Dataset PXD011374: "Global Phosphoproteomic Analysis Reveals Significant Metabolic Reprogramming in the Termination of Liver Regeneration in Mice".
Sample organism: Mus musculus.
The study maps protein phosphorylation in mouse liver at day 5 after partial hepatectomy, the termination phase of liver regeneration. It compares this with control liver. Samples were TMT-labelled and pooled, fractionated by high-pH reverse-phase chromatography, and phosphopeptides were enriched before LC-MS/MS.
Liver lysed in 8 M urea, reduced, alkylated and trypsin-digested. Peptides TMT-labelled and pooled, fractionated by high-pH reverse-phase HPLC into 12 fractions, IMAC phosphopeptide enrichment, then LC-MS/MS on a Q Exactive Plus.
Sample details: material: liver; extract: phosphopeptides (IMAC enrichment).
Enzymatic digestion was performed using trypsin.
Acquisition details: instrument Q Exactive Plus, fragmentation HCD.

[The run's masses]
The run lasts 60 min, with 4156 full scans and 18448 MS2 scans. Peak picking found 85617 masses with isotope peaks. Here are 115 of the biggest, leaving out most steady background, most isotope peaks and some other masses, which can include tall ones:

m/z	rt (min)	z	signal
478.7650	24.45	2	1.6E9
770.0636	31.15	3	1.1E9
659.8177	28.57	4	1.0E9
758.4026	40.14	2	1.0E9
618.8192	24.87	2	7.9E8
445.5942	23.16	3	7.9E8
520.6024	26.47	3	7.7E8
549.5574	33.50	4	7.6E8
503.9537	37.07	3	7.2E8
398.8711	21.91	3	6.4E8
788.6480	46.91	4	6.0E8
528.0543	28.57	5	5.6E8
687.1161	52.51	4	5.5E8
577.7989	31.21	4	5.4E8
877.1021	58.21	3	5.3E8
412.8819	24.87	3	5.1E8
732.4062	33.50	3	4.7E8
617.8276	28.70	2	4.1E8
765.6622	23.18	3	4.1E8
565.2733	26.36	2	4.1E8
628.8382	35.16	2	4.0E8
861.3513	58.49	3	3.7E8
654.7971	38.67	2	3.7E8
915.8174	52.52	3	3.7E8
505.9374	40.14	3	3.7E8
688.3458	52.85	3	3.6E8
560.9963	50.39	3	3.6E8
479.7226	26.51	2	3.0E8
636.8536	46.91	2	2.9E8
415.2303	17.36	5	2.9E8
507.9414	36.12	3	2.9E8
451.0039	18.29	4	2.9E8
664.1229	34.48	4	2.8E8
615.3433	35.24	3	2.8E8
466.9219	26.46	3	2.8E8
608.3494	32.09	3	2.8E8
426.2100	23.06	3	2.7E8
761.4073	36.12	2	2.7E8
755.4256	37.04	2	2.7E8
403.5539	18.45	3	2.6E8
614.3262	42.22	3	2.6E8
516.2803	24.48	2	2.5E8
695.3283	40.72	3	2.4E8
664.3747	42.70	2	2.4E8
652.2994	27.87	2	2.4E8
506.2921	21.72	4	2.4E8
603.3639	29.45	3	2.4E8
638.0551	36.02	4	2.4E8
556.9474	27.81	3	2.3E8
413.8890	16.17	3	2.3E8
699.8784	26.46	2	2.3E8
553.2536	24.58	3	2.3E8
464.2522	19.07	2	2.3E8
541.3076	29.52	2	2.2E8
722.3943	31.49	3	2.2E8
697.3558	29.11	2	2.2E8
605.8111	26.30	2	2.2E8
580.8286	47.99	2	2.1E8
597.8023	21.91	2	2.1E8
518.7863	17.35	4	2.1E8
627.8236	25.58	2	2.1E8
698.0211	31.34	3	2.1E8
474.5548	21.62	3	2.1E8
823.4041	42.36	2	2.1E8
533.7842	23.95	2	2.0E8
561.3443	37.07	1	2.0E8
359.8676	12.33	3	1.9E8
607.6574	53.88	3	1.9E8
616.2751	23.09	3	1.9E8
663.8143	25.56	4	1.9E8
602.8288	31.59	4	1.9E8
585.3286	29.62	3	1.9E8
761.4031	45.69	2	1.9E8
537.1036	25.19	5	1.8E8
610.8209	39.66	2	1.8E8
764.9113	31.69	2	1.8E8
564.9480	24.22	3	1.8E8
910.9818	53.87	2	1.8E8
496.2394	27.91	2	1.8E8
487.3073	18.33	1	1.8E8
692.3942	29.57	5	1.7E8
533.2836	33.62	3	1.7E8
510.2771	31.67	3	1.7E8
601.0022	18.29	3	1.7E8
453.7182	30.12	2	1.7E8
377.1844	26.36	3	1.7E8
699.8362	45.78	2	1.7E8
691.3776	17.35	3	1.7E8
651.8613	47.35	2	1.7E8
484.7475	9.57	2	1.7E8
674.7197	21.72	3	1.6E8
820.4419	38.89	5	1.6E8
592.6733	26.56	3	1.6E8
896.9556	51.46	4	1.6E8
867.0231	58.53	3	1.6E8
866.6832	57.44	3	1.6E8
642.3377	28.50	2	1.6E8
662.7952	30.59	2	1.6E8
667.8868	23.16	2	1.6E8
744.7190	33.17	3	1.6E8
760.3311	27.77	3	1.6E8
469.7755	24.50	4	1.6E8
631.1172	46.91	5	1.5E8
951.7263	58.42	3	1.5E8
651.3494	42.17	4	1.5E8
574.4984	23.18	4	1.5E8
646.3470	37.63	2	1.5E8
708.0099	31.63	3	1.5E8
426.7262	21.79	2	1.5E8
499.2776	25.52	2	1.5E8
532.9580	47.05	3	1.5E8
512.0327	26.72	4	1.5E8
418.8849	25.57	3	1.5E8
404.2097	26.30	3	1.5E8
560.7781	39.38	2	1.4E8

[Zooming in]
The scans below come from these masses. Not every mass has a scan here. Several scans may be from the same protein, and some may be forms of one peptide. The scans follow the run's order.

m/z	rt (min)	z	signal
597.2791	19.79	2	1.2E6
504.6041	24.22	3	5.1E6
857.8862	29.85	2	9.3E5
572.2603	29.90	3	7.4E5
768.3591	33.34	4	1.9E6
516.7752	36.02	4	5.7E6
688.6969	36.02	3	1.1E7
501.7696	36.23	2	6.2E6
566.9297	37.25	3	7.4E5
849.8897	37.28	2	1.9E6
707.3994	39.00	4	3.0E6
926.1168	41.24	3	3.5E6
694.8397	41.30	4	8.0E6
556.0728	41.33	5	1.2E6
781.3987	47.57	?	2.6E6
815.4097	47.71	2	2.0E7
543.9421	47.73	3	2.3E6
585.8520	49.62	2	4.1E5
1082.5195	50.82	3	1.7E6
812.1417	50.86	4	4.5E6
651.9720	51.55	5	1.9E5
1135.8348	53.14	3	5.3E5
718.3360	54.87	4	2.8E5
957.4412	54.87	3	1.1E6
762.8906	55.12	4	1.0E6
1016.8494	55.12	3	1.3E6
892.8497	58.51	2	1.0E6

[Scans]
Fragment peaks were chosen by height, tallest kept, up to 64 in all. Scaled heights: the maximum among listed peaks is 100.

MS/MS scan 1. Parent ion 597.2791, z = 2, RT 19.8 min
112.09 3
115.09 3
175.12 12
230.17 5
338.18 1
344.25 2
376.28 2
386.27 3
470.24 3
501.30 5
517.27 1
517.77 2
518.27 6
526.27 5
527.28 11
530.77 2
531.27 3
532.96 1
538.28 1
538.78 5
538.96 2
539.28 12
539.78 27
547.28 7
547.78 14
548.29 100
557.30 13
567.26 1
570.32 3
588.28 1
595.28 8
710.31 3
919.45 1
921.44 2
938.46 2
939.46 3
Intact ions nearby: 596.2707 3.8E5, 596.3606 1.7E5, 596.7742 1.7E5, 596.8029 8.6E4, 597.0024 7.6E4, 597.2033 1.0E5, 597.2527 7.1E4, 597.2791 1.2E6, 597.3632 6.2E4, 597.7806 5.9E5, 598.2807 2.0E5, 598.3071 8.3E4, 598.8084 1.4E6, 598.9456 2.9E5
Putative IDs:
1) [+229.1629]-RDS[+79.9663]TSYR (confidence 0.90)
2) [+229.1629]-RDSTS[+79.9663]YR (confidence 0.10)
The doubt is over which residue is modified.
What each peak is (top candidate): 112.09: R-NH3 immonium, 175.12: y1, 230.17: tag ion, 338.18: y2, 386.27: b1, 501.30: b2, 548.29: p-H3PO4++, 570.32: b3-H3PO4, 588.28: p-H2O++, 595.28: y5-H3PO4, 710.31: y6-H3PO4

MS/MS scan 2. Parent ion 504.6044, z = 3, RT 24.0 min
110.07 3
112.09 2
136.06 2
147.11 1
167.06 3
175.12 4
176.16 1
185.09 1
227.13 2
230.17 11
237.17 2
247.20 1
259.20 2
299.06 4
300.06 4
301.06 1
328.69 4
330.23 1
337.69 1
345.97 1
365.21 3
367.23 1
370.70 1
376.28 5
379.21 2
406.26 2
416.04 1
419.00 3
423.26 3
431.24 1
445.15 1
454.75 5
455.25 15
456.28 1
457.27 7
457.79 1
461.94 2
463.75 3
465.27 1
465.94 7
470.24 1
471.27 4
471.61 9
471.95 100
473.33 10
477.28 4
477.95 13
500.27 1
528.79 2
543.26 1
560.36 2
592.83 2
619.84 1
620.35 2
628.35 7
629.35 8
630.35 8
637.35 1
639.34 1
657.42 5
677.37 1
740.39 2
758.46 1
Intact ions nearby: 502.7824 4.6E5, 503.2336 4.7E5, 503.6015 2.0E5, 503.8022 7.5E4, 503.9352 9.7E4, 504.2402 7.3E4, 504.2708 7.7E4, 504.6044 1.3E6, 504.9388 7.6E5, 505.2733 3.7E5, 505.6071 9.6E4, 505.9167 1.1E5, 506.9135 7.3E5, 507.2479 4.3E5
Putative IDs:
1) [+229.1629]-SNS[+79.9663]RTPSPK[+229.1629] (confidence 0.80)
2) [+229.1629]-S[+79.9663]NSRTPSPK[+229.1629] (confidence 0.15)
The doubt is over which residue is modified.
What each peak is (top candidate): 112.09: R-NH3 immonium, 185.09: int(PS), 230.17: tag ion, 237.17: y2++, 328.69: b4-H3PO4++, 376.28: y1, 379.21: b5-H3PO4++, 431.24: b2, 457.79: y6++, 471.95: p-H3PO4+++, 473.33: y2, 500.27: b3-H3PO4, 560.36: y3, 657.42: y4, 758.46: y5

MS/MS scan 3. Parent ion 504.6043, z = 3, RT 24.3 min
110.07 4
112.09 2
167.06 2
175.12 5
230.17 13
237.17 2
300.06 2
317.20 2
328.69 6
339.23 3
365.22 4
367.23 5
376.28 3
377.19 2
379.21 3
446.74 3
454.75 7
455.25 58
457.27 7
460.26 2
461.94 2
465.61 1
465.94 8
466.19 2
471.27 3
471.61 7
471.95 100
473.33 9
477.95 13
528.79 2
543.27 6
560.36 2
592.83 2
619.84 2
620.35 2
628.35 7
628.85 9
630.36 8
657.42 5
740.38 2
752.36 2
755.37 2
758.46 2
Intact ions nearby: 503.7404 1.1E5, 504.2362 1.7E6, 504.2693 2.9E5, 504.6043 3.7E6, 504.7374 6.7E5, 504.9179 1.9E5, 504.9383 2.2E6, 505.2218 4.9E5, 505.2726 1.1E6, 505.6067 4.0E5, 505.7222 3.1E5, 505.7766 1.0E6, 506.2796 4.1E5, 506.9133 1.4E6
Putative IDs:
1) [+229.1629]-SNS[+79.9663]RTPSPK[+229.1629] (confidence 0.80)
2) [+229.1629]-S[+79.9663]NSRTPSPK[+229.1629] (confidence 0.10)
3) [+229.1629]-SNSRT[+79.9663]PSPK[+229.1629] (confidence 0.05)
The doubt is over which residue is modified.
What each peak is (top candidate): 112.09: R-NH3 immonium, 230.17: tag ion, 237.17: y2++, 317.20: b1, 328.69: b4-H3PO4++, 376.28: y1, 379.21: b5-H3PO4++, 471.95: p-H3PO4+++, 473.33: y2, 560.36: y3, 657.42: y4, 758.46: y5

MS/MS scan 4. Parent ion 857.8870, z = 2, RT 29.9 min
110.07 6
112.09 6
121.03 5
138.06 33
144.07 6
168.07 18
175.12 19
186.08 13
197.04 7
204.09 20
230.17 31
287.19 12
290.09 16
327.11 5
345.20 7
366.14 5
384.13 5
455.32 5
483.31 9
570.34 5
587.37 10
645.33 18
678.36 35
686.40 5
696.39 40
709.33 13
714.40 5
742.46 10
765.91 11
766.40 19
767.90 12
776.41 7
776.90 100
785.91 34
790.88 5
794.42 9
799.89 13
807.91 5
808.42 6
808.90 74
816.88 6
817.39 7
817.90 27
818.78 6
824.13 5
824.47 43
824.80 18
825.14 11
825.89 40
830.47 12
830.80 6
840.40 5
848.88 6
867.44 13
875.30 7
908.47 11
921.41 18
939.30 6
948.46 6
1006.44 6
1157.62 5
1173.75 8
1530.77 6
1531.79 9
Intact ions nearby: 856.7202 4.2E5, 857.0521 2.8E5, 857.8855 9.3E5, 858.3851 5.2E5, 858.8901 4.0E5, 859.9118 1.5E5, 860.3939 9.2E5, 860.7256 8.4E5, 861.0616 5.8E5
Putative IDs:
1) [+229.1629]-GPVSGS[+79.9663]PDSM[+15.9949]NVSR (confidence 0.90)
What each peak is: 112.09: R-NH3 immonium, 175.12: y1, 230.17: tag ion, 287.19: b1, 455.32: a3, 483.31: b3, 570.34: b4, 645.33: y6-CH4SO, 696.39: b6-H3PO4, 709.33: y6, 808.90: p-H3PO4++, 825.89: p-CH4SO++, 848.88: p-H2O++, 908.47: b8-H3PO4, 921.41: y8, 1006.44: b8

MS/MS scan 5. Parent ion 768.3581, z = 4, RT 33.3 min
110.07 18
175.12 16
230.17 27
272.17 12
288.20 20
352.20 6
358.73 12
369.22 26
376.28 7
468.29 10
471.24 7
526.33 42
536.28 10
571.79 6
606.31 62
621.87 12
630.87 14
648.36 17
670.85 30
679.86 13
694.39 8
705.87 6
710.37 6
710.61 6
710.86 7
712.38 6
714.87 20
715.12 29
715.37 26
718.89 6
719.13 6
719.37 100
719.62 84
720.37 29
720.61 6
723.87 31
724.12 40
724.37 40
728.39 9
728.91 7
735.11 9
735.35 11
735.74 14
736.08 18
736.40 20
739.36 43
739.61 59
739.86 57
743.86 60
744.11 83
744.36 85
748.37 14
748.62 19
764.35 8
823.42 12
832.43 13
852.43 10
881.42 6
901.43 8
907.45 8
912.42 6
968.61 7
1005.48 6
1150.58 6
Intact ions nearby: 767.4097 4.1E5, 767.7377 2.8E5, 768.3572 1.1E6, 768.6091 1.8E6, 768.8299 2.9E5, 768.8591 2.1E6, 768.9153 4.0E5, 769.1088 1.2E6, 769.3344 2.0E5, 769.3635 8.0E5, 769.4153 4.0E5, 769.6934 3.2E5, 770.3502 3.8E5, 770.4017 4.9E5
Putative IDs:
1) [+229.1629]-ISSC[+57.0215]THRAS[+79.9663]PSS[+79.9663]DEDK[+229.1629]PEVPPR (confidence 0.70)
2) [+229.1629]-ISSC[+57.0215]THRAS[+79.9663]PS[+79.9663]SDEDK[+229.1629]PEVPPR (confidence 0.25)
The doubt is over which residue is modified.
What each peak is (top candidate): 110.07: H immonium, 175.12: y1, 230.17: tag ion, 272.17: y2, 352.20: y3-NH3, 369.22: y3, 468.29: y4, 526.33: y7++, 536.28: b7++, 606.31: b9-H3PO4++, 648.36: y9++, 694.39: y6, 705.87: y10++, 743.86: p-H3PO4++++, 744.11: p-H3PO4++++ isotope, 744.36: p-H3PO4++++ 2nd isotope, 832.43: y13-H3PO4++, 881.42: y13++

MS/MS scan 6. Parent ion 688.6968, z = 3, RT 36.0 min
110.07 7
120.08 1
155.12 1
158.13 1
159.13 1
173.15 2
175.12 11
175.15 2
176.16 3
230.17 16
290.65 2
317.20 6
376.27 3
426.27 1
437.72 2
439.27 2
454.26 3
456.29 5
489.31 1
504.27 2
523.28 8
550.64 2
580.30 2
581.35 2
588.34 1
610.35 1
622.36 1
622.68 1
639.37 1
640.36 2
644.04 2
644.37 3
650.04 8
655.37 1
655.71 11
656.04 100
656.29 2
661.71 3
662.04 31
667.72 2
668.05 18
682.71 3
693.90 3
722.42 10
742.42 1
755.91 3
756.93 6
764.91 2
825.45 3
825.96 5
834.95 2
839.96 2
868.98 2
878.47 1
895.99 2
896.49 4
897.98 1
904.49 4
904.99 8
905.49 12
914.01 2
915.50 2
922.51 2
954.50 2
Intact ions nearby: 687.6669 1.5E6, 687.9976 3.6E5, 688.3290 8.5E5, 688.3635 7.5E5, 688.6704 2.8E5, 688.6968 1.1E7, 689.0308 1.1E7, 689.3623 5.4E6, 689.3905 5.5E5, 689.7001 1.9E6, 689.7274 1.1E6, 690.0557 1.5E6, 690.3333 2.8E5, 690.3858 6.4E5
Putative IDs:
1) [+229.1629]-SHS[+79.9663]GPAGSFNK[+229.1629]PAIR (confidence 0.99)
What each peak is: 110.07: H immonium, 120.08: F immonium, 175.12: y1, 230.17: tag ion, 290.65: b4-H3PO4++, 317.20: b1, 426.27: a2, 439.27: y4-NH3, 454.26: b2, 456.29: y4, 523.28: b3-H3PO4, 580.30: b4-H3PO4, 581.35: y8++, 656.04: p-H3PO4+++, 693.90: y11++, 722.42: y12++, 755.91: b11-H3PO4++, 756.93: y13-H3PO4++, 825.45: y14-H3PO4++, 825.96: y14-H3PO4++ isotope, 839.96: b13-H3PO4++, 896.49: b14-H3PO4++

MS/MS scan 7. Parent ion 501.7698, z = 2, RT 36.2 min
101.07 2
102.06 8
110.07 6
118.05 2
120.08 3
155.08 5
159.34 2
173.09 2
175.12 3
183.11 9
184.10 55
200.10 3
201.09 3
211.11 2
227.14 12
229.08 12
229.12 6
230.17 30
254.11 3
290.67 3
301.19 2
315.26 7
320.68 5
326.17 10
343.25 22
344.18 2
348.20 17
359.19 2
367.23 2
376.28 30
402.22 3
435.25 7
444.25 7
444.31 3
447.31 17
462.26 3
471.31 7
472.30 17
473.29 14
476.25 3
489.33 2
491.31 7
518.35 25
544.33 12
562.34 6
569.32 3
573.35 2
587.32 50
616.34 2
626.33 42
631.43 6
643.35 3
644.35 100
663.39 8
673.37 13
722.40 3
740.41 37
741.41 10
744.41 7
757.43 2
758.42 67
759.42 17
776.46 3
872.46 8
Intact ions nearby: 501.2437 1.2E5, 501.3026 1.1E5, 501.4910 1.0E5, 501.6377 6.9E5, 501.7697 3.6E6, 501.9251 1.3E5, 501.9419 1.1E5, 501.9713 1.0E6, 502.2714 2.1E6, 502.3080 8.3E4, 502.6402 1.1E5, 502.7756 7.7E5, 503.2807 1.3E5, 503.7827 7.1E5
Putative IDs: unidentified

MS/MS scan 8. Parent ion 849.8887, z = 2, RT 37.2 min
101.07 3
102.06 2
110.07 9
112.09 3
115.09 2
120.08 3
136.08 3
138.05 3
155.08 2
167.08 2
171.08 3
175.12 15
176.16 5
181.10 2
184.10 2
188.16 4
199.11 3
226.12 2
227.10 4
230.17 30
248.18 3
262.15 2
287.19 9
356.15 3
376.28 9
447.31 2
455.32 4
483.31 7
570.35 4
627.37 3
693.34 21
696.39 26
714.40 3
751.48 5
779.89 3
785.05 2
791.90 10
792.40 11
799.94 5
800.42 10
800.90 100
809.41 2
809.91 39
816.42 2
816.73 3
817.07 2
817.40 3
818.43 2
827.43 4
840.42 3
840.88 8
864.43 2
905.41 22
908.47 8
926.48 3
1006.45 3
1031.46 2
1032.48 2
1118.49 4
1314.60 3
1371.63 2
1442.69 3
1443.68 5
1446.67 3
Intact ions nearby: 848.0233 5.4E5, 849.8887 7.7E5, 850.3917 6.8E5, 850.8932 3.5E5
Against scan 4, the neutral mass is about 16.00 Da lighter. Shared peaks include scan 4's b1, b3, b4, b8 and y1. Moved by the same mass: that scan's y6 to 693.34, y8 to 905.41.
Putative IDs:
1) [+229.1629]-GPVSGS[+79.9663]PDSMNVSR (confidence 0.99)
What each peak is: 112.09: R-NH3 immonium, 175.12: y1, 230.17: tag ion, 262.15: y2, 287.19: b1, 455.32: a3, 483.31: b3, 570.35: b4, 627.37: b5, 693.34: y6, 696.39: b6-H3PO4, 800.90: p-H3PO4++, 840.88: p-H2O++, 905.41: y8, 908.47: b8-H3PO4, 1006.45: b8, 1031.46: y10-H3PO4, 1118.49: y11-H3PO4

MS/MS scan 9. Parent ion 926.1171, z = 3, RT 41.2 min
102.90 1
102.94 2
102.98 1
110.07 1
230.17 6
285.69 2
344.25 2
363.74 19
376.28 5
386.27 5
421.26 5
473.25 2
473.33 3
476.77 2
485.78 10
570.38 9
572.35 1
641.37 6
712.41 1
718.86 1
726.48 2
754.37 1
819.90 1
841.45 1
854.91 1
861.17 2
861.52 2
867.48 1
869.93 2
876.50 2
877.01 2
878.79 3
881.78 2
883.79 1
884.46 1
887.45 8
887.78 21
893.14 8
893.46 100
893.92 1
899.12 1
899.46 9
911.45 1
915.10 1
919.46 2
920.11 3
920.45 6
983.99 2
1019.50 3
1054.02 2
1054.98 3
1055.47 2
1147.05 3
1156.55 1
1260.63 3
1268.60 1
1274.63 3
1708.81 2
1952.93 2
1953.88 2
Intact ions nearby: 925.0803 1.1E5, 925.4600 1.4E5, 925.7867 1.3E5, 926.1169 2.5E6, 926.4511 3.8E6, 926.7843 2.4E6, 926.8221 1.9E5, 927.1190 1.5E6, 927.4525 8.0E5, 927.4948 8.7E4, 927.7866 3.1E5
Putative IDs:
1) [+229.1629]-RWS[+79.9663]AEVTSNTYSDEDRPPK[+229.1629] (confidence 0.99)
What each peak is: 230.17: tag ion, 285.69: y3++, 363.74: y4++, 376.28: y1, 386.27: b1, 421.26: y5++, 473.33: y2, 476.77: y6-H2O++, 485.78: y6++, 570.38: y3, 572.35: b2, 641.37: b3-H3PO4, 712.41: b4-H3PO4, 718.86: y10++, 726.48: y4, 841.45: b5-H3PO4, 854.91: b13-H3PO4++, 869.93: y13++, 893.46: p-H3PO4+++, 919.46: y14++, 920.11: p-H2O+++, 920.45: p-NH3+++, 1019.50: y16++, 1147.05: y18-H3PO4++, 1708.81: b13-H3PO4

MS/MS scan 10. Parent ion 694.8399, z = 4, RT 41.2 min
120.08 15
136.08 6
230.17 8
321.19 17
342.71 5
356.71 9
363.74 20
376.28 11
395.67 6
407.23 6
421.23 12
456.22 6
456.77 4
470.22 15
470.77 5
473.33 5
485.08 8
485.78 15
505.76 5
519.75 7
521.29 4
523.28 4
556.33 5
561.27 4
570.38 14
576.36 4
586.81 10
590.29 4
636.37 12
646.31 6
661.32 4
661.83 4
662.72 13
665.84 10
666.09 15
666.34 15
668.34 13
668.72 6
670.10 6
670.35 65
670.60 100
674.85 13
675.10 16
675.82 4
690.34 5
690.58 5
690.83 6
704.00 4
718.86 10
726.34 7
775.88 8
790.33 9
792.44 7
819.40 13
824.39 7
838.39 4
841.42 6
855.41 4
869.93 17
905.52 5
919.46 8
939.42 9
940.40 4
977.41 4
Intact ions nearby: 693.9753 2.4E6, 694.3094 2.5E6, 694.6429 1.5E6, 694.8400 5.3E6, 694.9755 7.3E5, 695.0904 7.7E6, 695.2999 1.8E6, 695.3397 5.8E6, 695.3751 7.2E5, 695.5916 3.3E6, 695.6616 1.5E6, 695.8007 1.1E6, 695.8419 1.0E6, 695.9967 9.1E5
Same neutral mass as scan 9, at another charge and at about the same time. The peaks in common include scan 9's y1, y2, y3, y4++, y6++, y10++, y13++ and y14++.
Putative IDs:
1) [+229.1629]-RWS[+79.9663]AEVTSNTYSDEDRPPK[+229.1629] (confidence 0.99)
What each peak is: 136.08: Y immonium, 230.17: tag ion, 321.19: b3-H3PO4++, 356.71: b4-H3PO4++, 363.74: y4++, 376.28: y1, 421.23: b5-H3PO4++, 470.22: b5++, 470.77: b6-H3PO4++, 473.33: y2, 485.78: y6++, 519.75: b6++, 521.29: b7-H3PO4++, 561.27: b7-H2O++, 570.38: y3, 586.81: y8++, 668.34: y9++, 670.35: p-H3PO4++++, 670.60: p-H3PO4++++ isotope, 690.34: p-H2O++++, 690.58: p-NH3++++, 690.83: p-NH3++++ isotope, 718.86: y10++, 775.88: y11++, 819.40: y12++, 869.93: y13++, 919.46: y14++

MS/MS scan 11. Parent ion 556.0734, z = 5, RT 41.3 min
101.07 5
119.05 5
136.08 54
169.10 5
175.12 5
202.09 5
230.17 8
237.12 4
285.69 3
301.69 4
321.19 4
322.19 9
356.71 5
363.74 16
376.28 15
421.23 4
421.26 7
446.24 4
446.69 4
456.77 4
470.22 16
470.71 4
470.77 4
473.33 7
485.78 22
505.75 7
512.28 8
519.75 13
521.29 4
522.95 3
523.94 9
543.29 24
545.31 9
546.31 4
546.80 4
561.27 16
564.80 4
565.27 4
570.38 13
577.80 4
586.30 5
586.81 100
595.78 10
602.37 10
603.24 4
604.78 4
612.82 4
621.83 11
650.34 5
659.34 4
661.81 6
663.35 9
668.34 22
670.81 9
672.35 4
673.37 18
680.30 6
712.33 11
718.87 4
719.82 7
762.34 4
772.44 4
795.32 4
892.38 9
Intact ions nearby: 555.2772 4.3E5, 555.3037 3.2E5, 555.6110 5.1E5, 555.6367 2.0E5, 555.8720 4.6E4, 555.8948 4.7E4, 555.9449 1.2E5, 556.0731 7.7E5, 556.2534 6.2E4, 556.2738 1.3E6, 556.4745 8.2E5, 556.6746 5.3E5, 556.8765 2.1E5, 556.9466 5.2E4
The same neutral mass as scan 10, in a different charge state and at about the same time. The peaks in common include that scan's y1, y2, y3, y4++, y6++, y8++, y9++ and y10++.
Putative IDs:
1) [+229.1629]-RWS[+79.9663]AEVTSNTYSDEDRPPK[+229.1629] (confidence 0.99)
What each peak is: 136.08: Y immonium, 230.17: tag ion, 285.69: y3++, 321.19: b3-H3PO4++, 356.71: b4-H3PO4++, 363.74: y4++, 376.28: y1, 421.23: b5-H3PO4++, 421.26: y5++, 470.22: b5++, 470.77: b6-H3PO4++, 473.33: y2, 485.78: y6++, 519.75: b6++, 543.29: y7++, 561.27: b7-H2O++, 564.80: b8-H3PO4++, 570.38: y3, 577.80: y8-H2O++, 586.81: y8++, 604.78: b8-H2O++, 621.83: b9-H3PO4++, 659.34: y9-H2O++, 661.81: b9-H2O++, 668.34: y9++, 670.81: b9++, 672.35: b10-H3PO4++, 712.33: b10-H2O++, 718.87: y10++

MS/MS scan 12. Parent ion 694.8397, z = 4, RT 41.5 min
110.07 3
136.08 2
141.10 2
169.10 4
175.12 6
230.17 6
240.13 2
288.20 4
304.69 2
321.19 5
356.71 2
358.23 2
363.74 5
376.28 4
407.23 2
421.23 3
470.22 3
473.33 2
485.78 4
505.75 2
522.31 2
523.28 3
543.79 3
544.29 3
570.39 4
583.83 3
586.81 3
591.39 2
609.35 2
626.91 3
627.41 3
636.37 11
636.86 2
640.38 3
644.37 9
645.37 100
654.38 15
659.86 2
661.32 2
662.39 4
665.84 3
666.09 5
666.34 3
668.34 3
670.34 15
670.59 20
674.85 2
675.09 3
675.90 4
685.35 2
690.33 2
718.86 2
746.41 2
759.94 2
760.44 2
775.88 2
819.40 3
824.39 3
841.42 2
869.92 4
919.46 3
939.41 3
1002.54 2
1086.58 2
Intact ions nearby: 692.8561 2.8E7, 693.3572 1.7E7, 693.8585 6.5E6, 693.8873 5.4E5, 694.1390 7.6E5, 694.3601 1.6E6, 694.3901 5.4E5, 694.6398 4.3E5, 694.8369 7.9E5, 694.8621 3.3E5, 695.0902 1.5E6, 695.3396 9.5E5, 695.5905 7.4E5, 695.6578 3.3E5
Same neutral mass as scan 9, in a different charge state and at about the same time. Recurring here: that scan's y1, y2, y3, y4++, y6++, y10++, y13++ and y14++.
Putative IDs:
1) [+229.1629]-RWS[+79.9663]AEVTSNTYSDEDRPPK[+229.1629] (confidence 0.99)
What each peak is: 136.08: Y immonium, 230.17: tag ion, 321.19: b3-H3PO4++, 356.71: b4-H3PO4++, 363.74: y4++, 376.28: y1, 421.23: b5-H3PO4++, 470.22: b5++, 473.33: y2, 485.78: y6++, 570.39: y3, 586.81: y8++, 668.34: y9++, 670.34: p-H3PO4++++, 670.59: p-H3PO4++++ isotope, 690.33: p-H2O++++, 718.86: y10++, 775.88: y11++, 819.40: y12++, 869.92: y13++, 919.46: y14++

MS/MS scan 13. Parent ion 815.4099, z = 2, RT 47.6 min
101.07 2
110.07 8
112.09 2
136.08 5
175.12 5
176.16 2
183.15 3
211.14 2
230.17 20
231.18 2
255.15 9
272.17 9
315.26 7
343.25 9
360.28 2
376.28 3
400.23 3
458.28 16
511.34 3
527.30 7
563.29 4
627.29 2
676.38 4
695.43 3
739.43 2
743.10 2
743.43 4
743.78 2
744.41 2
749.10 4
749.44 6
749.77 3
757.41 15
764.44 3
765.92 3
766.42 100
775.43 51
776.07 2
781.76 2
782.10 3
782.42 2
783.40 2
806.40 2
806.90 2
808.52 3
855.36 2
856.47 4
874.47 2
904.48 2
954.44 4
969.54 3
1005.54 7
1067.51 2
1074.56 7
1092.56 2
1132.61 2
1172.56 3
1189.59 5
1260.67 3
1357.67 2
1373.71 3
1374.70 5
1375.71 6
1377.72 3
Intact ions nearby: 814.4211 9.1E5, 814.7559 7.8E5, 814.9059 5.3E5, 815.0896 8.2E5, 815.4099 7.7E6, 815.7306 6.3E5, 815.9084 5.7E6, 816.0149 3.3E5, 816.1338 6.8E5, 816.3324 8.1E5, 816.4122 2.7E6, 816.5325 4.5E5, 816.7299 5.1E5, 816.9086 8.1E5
Putative IDs:
1) [+229.1629]-IDS[+79.9663]TEVIYQPR (confidence 0.99)
What each peak is: 136.08: Y immonium, 175.12: y1, 230.17: tag ion, 255.15: y2-NH3, 272.17: y2, 315.26: a1, 343.25: b1, 400.23: y3, 458.28: b2, 527.30: b3-H3PO4, 563.29: y4, 676.38: y5, 766.42: p-H3PO4++, 806.40: p-H2O++, 806.90: p-NH3++, 855.36: b5, 904.48: y7, 954.44: b6, 969.54: b7-H3PO4, 1005.54: y8, 1067.51: b7, 1074.56: y9-H3PO4, 1132.61: b8-H3PO4, 1189.59: y10-H3PO4, 1260.67: b9-H3PO4

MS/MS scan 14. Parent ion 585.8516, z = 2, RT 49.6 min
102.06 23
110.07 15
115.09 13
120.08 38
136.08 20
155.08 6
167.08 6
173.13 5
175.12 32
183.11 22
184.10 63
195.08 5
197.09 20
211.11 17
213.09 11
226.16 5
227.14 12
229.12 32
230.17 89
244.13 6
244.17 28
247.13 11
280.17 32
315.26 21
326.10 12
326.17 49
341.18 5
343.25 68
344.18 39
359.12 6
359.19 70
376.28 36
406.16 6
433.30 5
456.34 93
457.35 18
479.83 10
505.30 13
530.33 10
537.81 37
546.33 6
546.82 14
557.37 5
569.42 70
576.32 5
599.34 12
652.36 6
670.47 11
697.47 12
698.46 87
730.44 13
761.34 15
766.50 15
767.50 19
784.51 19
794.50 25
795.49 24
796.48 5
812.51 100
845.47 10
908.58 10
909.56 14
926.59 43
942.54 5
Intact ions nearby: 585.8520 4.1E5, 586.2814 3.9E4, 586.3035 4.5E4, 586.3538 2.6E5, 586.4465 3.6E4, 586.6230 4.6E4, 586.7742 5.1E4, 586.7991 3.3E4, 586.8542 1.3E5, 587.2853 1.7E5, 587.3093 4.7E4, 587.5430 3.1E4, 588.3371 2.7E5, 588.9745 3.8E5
Putative IDs: no reliable match

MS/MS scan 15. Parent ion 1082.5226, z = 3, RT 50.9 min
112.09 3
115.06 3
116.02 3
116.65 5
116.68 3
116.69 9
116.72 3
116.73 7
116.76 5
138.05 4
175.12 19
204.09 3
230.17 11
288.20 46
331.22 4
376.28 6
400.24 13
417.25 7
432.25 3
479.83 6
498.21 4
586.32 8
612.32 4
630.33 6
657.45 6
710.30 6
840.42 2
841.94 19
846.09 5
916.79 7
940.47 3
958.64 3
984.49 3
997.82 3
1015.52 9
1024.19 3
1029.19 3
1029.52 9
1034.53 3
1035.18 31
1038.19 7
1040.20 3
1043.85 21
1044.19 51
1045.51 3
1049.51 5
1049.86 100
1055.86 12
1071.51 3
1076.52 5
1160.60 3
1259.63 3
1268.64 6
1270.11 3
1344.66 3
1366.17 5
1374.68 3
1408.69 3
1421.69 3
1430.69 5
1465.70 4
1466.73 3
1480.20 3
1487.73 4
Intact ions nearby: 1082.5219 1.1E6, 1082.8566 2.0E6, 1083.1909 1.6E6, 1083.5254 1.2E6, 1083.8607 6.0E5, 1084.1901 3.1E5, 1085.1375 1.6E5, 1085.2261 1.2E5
Putative IDs:
1) [+229.1629]-TS[+79.9663]PDSERPPASEPVWERPWSVEEIR (confidence 0.90)
What each peak is: 112.09: R-NH3 immonium, 175.12: y1, 230.17: tag ion, 288.20: y2, 331.22: b1, 400.24: b2-H3PO4, 417.25: y3, 498.21: b2, 586.32: y9++, 612.32: b4-H3PO4, 710.30: b4, 841.94: y13++, 916.79: y23+++, 984.49: b7-H3PO4, 1015.52: y8, 1049.86: p-H3PO4+++, 1076.52: p-H2O+++, 1160.60: y19++, 1259.63: y21-H2O++, 1268.64: y21++, 1366.17: b22-H3PO4++, 1374.68: y23++, 1430.69: b23-H3PO4++

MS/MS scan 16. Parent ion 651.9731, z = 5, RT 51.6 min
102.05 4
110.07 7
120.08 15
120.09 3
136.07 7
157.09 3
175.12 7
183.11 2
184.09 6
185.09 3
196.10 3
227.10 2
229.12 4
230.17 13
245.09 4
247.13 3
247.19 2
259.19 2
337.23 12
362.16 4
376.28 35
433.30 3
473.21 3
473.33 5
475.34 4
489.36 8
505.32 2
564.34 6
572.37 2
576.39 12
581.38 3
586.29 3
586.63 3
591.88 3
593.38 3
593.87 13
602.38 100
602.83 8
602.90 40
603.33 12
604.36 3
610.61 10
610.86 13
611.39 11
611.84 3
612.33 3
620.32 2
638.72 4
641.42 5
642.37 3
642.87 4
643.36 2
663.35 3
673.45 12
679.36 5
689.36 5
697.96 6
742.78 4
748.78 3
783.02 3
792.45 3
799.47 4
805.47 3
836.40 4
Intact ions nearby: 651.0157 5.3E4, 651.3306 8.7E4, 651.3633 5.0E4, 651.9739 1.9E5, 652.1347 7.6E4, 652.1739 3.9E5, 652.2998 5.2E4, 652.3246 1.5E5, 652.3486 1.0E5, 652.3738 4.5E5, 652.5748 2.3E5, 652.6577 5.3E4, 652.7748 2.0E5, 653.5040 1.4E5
Putative IDs:
1) [+229.1629]-K[+229.1629]IPAGAVSVLLGHPDVS[+79.9663]GSTSAPSLK[+229.1629] (confidence 0.25)
2) [+229.1629]-K[+229.1629]IPAGAVSVLLGHPDVSGS[+79.9663]TSAPSLK[+229.1629] (confidence 0.25)
3) [+229.1629]-K[+229.1629]IPAGAVSVLLGHPDVSGSTS[+79.9663]APSLK[+229.1629] (confidence 0.20)
4) [+229.1629]-K[+229.1629]IPAGAVSVLLGHPDVSGST[+79.9663]SAPSLK[+229.1629] (confidence 0.15)
The doubt is over which residue is modified.
What each peak is (top candidate): 110.07: H immonium, 230.17: tag ion, 337.23: y4++, 376.28: y1, 489.36: y2, 576.39: y3, 591.88: b8++, 638.72: b15+++, 641.42: b9++, 673.45: y4, 697.96: b10++, 783.02: b12++

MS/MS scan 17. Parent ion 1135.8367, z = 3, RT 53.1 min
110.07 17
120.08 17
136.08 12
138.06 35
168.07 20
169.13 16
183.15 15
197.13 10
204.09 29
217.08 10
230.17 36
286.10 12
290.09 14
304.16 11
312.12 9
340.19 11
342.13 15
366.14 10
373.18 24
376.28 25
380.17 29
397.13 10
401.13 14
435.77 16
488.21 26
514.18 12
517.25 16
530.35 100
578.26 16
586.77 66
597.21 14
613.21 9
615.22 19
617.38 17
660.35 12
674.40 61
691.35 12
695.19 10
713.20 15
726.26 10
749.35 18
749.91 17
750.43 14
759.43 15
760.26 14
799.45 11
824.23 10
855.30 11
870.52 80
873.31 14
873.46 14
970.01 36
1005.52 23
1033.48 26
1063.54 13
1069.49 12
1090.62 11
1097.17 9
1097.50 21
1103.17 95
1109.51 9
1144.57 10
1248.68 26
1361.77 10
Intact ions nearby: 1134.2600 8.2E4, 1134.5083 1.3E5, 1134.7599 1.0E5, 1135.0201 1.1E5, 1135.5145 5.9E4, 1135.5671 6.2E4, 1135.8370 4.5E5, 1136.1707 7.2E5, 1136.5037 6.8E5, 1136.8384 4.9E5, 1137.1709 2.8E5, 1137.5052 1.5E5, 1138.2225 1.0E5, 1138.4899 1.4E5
Putative IDs:
1) [+42.0106]-ASES[+79.9663]DTEEFYDAPEDVHLGTGYPVGSPGK[+229.1629] (confidence 0.50)
2) [+42.0106]-AS[+79.9663]ESDTEEFYDAPEDVHLGTGYPVGSPGK[+229.1629] (confidence 0.45)
The doubt is over which residue is modified.
What each peak is (top candidate): 110.07: H immonium, 120.08: F immonium, 136.08: Y immonium, 169.13: int(PV-CO), 197.13: int(PV), 217.08: int(SE), 230.17: tag ion, 312.12: b3-H2O, 342.13: int(PED), 376.28: y1, 435.77: y7++, 514.18: b5-H3PO4, 530.35: y3, 578.26: int(PEDVH), 615.22: b6-H3PO4, 617.38: y4, 674.40: y5, 695.19: b6-H2O, 713.20: b6, 749.91: y13++, 799.45: y14++, 824.23: b7-H2O, 870.52: y7, 873.31: b8-H3PO4, 970.01: y17++, 1005.52: y18++, 1090.62: y9, 1103.17: p-H3PO4+++, 1144.57: y20++, 1248.68: y11, 1361.77: y12

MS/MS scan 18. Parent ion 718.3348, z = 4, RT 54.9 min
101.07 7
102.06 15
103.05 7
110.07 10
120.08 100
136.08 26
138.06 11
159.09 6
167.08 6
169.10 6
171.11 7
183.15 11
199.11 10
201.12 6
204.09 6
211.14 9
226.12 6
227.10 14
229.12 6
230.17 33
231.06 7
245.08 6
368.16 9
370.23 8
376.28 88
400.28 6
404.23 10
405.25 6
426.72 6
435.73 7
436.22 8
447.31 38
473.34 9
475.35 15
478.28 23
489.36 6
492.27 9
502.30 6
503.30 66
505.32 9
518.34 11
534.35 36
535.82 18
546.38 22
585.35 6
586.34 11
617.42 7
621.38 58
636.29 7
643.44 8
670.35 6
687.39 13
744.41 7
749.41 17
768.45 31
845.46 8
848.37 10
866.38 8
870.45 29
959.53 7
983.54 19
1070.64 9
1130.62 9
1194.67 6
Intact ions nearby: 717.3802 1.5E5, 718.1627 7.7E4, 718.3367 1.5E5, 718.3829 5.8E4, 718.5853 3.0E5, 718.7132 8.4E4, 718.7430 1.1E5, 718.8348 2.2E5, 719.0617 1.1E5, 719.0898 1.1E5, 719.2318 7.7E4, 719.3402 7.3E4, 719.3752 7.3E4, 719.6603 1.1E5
Putative IDs:
1) [+229.1629]-SSVPSGGS[+79.9663]LFGDDEDDDLFSSAK[+229.1629] (confidence 0.98)
What each peak is: 102.06: E immonium, 120.08: F immonium, 201.12: int(DL-CO), 229.12: int(DL), 230.17: tag ion, 231.06: int(DD), 245.08: int(DE), 376.28: y1, 404.23: b2, 447.31: y2, 503.30: b3, 534.35: y3, 621.38: y4, 687.39: b5, 744.41: b6, 768.45: y5, 870.45: b8-H3PO4, 983.54: b9-H3PO4, 1130.62: b10-H3PO4

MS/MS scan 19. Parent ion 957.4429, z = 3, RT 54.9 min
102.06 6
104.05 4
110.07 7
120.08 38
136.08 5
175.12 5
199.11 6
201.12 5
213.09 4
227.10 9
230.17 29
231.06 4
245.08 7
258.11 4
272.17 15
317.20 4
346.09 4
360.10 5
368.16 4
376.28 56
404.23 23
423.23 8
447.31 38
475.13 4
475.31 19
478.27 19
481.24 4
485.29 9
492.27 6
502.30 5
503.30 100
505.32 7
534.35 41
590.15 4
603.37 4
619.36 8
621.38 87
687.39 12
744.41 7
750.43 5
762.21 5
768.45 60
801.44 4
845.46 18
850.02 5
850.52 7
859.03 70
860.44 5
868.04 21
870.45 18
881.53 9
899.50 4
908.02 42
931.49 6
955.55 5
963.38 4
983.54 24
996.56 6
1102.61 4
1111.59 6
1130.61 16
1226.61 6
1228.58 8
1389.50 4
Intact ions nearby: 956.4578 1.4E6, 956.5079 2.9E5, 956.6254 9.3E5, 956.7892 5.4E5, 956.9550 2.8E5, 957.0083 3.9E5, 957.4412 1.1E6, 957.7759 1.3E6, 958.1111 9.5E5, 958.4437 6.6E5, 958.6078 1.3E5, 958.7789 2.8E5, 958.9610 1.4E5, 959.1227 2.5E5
Same neutral mass as scan 18, at another charge and at about the same time. Recurring here: scan 18's b3, b5, b6, y1, y2, y3, y4 and y5.
Putative IDs:
1) [+229.1629]-SSVPSGGS[+79.9663]LFGDDEDDDLFSSAK[+229.1629] (confidence 0.99)
What each peak is: 102.06: E immonium, 120.08: F immonium, 230.17: tag ion, 231.06: int(DD), 245.08: int(DE), 317.20: b1, 346.09: int(DDD), 360.10: int(DDE), 376.28: y1, 404.23: b2, 447.31: y2, 475.13: int(DDED), 475.31: a3, 485.29: b3-H2O, 503.30: b3, 534.35: y3, 603.37: y4-H2O, 621.38: y4, 687.39: b5, 744.41: b6, 750.43: y5-H2O, 768.45: y5, 870.45: b8-H3PO4, 881.53: y6, 983.54: b9-H3PO4, 996.56: y7, 1111.59: y8, 1130.61: b10-H3PO4, 1226.61: y9, 1228.58: b10

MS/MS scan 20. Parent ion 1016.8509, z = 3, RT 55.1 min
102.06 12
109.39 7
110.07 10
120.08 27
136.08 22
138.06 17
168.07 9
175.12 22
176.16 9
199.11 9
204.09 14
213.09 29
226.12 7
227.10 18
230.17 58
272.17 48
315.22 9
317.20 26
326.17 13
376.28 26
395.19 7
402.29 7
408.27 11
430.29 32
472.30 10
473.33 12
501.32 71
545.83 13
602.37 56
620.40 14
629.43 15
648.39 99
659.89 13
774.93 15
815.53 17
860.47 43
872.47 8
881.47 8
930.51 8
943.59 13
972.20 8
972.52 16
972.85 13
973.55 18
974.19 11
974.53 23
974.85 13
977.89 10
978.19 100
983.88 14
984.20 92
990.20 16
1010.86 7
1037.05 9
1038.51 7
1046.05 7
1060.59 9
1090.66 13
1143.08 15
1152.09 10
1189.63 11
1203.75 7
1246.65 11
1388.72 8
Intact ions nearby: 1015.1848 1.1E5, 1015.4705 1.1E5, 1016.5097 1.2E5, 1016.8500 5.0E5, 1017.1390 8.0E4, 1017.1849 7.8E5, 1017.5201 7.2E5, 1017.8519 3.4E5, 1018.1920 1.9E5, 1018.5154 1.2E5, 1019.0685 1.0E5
Putative IDs:
1) [+229.1629]-SLAFPDLSEGSS[+79.9663]TEDLFQSVK[+229.1629]PR (confidence 0.60)
2) [+229.1629]-SLAFPDLSEGS[+79.9663]STEDLFQSVK[+229.1629]PR (confidence 0.30)
The doubt is over which residue is modified.
What each peak is (top candidate): 102.06: E immonium, 120.08: F immonium, 175.12: y1, 213.09: int(PD), 230.17: tag ion, 272.17: y2, 315.22: y3++, 317.20: b1, 326.17: int(PDL), 402.29: a2, 408.27: y5++, 430.29: b2, 472.30: y6++, 473.33: a3, 501.32: b3, 545.83: y7++, 602.37: y8++, 620.40: a4, 629.43: y3, 648.39: b4, 659.89: y9++, 774.93: y11++, 815.53: y5, 860.47: b6, 881.47: y14-H3PO4++, 943.59: y6, 973.55: b7, 984.20: p-H3PO4+++, 1046.05: y17-H3PO4++, 1060.59: b8, 1090.66: y7, 1152.09: y19-H3PO4++, 1189.63: b9, 1246.65: b10, 1388.72: b22-H3PO4++

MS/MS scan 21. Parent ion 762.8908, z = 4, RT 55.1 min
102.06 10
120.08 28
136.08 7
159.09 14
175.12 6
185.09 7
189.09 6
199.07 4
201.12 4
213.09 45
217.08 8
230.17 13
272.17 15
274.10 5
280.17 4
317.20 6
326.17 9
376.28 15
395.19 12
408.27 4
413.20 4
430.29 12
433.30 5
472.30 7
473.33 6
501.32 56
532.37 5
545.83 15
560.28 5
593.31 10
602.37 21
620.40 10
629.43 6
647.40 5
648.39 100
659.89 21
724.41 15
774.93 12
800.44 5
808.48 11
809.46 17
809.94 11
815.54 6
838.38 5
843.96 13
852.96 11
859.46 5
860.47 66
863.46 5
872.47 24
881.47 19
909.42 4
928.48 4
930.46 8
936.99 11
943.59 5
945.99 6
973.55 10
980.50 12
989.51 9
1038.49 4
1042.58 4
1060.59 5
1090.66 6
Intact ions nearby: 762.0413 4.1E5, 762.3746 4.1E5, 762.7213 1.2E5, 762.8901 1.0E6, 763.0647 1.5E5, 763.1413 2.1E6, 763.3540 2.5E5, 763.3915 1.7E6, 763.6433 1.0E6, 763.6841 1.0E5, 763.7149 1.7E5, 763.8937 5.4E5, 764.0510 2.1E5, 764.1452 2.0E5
Putative IDs:
1) [+229.1629]-SLAFPDLSEGSS[+79.9663]TEDLFQSVK[+229.1629]PR (confidence 0.65)
2) [+229.1629]-SLAFPDLSEGS[+79.9663]STEDLFQSVK[+229.1629]PR (confidence 0.30)
3) [+229.1629]-SLAFPDLSEGSST[+79.9663]EDLFQSVK[+229.1629]PR (confidence 0.05)
The doubt is over which residue is modified.
What each peak is (top candidate): 102.06: E immonium, 120.08: F immonium, 175.12: y1, 185.09: int(PD-CO), 189.09: int(SE-CO), 199.07: int(SE-H2O), 201.12: int(LS), 213.09: int(PD), 217.08: int(SE), 230.17: tag ion, 272.17: y2, 274.10: int(SEG), 317.20: b1, 326.17: int(PDL), 408.27: y5++, 413.20: int(PDLS), 430.29: b2, 472.30: y6++, 473.33: a3, 501.32: b3, 545.83: y7++, 602.37: y8++, 620.40: a4, 629.43: y3, 648.39: b4, 659.89: y9++, 724.41: y10++, 774.93: y11++, 852.96: y13-H3PO4++, 860.47: b6, 881.47: y14-H3PO4++, 930.46: y14++, 943.59: y6, 945.99: y15-H3PO4++, 973.55: b7, 989.51: y16-H3PO4++, 1038.49: y16++, 1042.58: b8-H2O, 1060.59: b8, 1090.66: y7

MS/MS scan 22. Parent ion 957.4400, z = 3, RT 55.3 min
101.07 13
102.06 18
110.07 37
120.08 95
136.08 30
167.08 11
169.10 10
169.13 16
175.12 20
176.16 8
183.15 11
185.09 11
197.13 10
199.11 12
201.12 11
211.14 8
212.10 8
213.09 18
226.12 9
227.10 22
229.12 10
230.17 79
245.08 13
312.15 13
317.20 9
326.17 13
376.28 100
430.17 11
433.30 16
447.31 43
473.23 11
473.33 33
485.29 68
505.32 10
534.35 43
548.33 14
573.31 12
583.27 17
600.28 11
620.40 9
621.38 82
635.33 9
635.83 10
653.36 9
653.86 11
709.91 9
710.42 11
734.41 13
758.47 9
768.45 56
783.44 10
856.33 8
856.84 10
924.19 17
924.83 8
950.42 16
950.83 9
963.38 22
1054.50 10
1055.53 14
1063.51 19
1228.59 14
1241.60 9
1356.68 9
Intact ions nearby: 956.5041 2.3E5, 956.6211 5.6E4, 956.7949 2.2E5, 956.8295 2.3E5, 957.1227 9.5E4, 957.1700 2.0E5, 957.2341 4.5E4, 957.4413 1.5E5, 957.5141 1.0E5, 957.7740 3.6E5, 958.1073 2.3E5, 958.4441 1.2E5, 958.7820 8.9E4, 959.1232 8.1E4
Same precursor as scan 19 and at about the same time. A modification may sit on another residue here, which would move the fragments between the two sites. The peaks in common include scan 19's b1, b10, y1, y2, y3, y4 and y5.
Putative IDs:
1) [+229.1629]-SS[+79.9663]VPSGGSLFGDDEDDDLFSSAK[+229.1629] (confidence 0.85)
What each peak is: 102.06: E immonium, 120.08: F immonium, 167.08: int(PS-H2O), 169.13: int(VP-CO), 185.09: int(PS), 197.13: int(VP), 201.12: int(SL), 229.12: int(DL), 230.17: tag ion, 245.08: int(DE), 317.20: b1, 376.28: y1, 447.31: y2, 485.29: b3-H3PO4, 534.35: y3, 583.27: b3, 621.38: y4, 768.45: y5, 950.42: b8-H2O, 1063.51: b9-H2O, 1228.59: b10

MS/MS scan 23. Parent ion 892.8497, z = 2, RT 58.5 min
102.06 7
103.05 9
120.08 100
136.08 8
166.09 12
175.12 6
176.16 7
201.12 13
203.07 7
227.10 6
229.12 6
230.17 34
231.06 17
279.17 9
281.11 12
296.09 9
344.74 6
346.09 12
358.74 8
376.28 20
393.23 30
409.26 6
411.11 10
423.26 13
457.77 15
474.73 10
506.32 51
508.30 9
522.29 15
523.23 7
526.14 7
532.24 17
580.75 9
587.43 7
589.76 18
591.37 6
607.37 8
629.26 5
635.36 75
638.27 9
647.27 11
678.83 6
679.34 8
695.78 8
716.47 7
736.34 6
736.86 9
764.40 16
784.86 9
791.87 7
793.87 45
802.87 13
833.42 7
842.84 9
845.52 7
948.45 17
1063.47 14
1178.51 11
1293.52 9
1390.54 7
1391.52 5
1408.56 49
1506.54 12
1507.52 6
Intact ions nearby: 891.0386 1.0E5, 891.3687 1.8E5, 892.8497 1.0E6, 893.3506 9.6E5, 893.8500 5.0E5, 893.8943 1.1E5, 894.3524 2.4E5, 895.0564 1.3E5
Putative IDs:
1) [+229.1629]-YLEES[+79.9663]DDDDDLF (confidence 0.99)
What each peak is: 102.06: E immonium, 120.08: F immonium, 136.08: Y immonium, 166.09: y1, 201.12: int(DL-CO), 203.07: int(DD-CO), 229.12: int(DL), 230.17: tag ion, 231.06: int(DD), 279.17: y2, 346.09: int(DDD), 393.23: b1, 506.32: b2, 607.37: a3, 635.36: b3, 764.40: b4, 833.42: b5-H3PO4, 948.45: b6-H3PO4, 1063.47: b7-H3PO4, 1178.51: b8-H3PO4, 1293.52: b9-H3PO4, 1391.52: b9, 1408.56: b10-H3PO4, 1506.54: b10

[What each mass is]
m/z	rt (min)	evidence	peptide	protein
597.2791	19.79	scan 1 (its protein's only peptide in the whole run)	[+229.1629]-RDS[+79.9663]TSYR (site uncertain)	Ddx17 (rests on one peptide)
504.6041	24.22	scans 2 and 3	[+229.1629]-SNS[+79.9663]RTPSPK[+229.1629] (site uncertain)	Errfi1
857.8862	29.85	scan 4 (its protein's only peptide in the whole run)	[+229.1629]-GPVSGS[+79.9663]PDSM[+15.9949]NVSR	Ikbkb (rests on one peptide)
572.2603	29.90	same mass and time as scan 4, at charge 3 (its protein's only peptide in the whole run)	[+229.1629]-GPVSGS[+79.9663]PDSM[+15.9949]NVSR	Ikbkb (rests on one peptide)
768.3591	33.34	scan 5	[+229.1629]-ISSC[+57.0215]THRAS[+79.9663]PSS[+79.9663]DEDK[+229.1629]PEVPPR (site uncertain)	Errfi1
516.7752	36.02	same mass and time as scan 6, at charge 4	[+229.1629]-SHS[+79.9663]GPAGSFNK[+229.1629]PAIR	Errfi1
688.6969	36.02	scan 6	[+229.1629]-SHS[+79.9663]GPAGSFNK[+229.1629]PAIR	Errfi1
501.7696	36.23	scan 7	unknown	-
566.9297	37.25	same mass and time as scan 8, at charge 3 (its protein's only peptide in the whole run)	[+229.1629]-GPVSGS[+79.9663]PDSMNVSR	Ikbkb (rests on one peptide)
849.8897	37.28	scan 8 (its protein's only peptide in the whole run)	[+229.1629]-GPVSGS[+79.9663]PDSMNVSR	Ikbkb (rests on one peptide)
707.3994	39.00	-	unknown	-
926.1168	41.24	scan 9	[+229.1629]-RWS[+79.9663]AEVTSNTYSDEDRPPK[+229.1629]	Errfi1
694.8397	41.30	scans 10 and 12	[+229.1629]-RWS[+79.9663]AEVTSNTYSDEDRPPK[+229.1629]	Errfi1
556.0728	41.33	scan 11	[+229.1629]-RWS[+79.9663]AEVTSNTYSDEDRPPK[+229.1629]	Errfi1
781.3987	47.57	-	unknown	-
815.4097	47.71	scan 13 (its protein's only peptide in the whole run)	[+229.1629]-IDS[+79.9663]TEVIYQPR	Stk11 (rests on one peptide)
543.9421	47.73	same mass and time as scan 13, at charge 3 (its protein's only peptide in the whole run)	[+229.1629]-IDS[+79.9663]TEVIYQPR	Stk11 (rests on one peptide)
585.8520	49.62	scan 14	unknown	-
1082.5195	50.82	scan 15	[+229.1629]-TS[+79.9663]PDSERPPASEPVWERPWSVEEIR	Washc2
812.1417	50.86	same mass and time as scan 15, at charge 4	[+229.1629]-TS[+79.9663]PDSERPPASEPVWERPWSVEEIR	Washc2
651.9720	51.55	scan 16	[+229.1629]-K[+229.1629]IPAGAVSVLLGHPDVS[+79.9663]GSTSAPSLK[+229.1629] (site uncertain)	Washc2
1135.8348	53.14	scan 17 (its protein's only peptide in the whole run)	[+42.0106]-ASES[+79.9663]DTEEFYDAPEDVHLGTGYPVGSPGK[+229.1629] (site uncertain)	Wdr44 (rests on one peptide)
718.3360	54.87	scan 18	[+229.1629]-SSVPSGGS[+79.9663]LFGDDEDDDLFSSAK[+229.1629]	Washc2
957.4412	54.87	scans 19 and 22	[+229.1629]-SSVPSGGS[+79.9663]LFGDDEDDDLFSSAK[+229.1629]	Washc2
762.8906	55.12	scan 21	[+229.1629]-SLAFPDLSEGSS[+79.9663]TEDLFQSVK[+229.1629]PR (site uncertain)	Washc2
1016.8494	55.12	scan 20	[+229.1629]-SLAFPDLSEGSS[+79.9663]TEDLFQSVK[+229.1629]PR (site uncertain)	Washc2
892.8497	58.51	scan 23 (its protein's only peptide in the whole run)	[+229.1629]-YLEES[+79.9663]DDDDDLF	Top2a (rests on one peptide)

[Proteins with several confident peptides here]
- Scans 2, 3, 5, 6, 9, 10, 11 and 12: 4 peptides of ERBB receptor feedback inhibitor 1 (Errfi1, Q99JZ7). These scans cover residues 249-285, 299-317 and 327-335 of its 461 residues.
- Scans 15, 16, 18, 19, 20, 21 and 22: 4 peptides of WASH complex subunit 2 (Washc2, Q6PGL7). These scans cover residues 4-28, 394-419, 866-888 and 1162-1184 of its 1334 residues.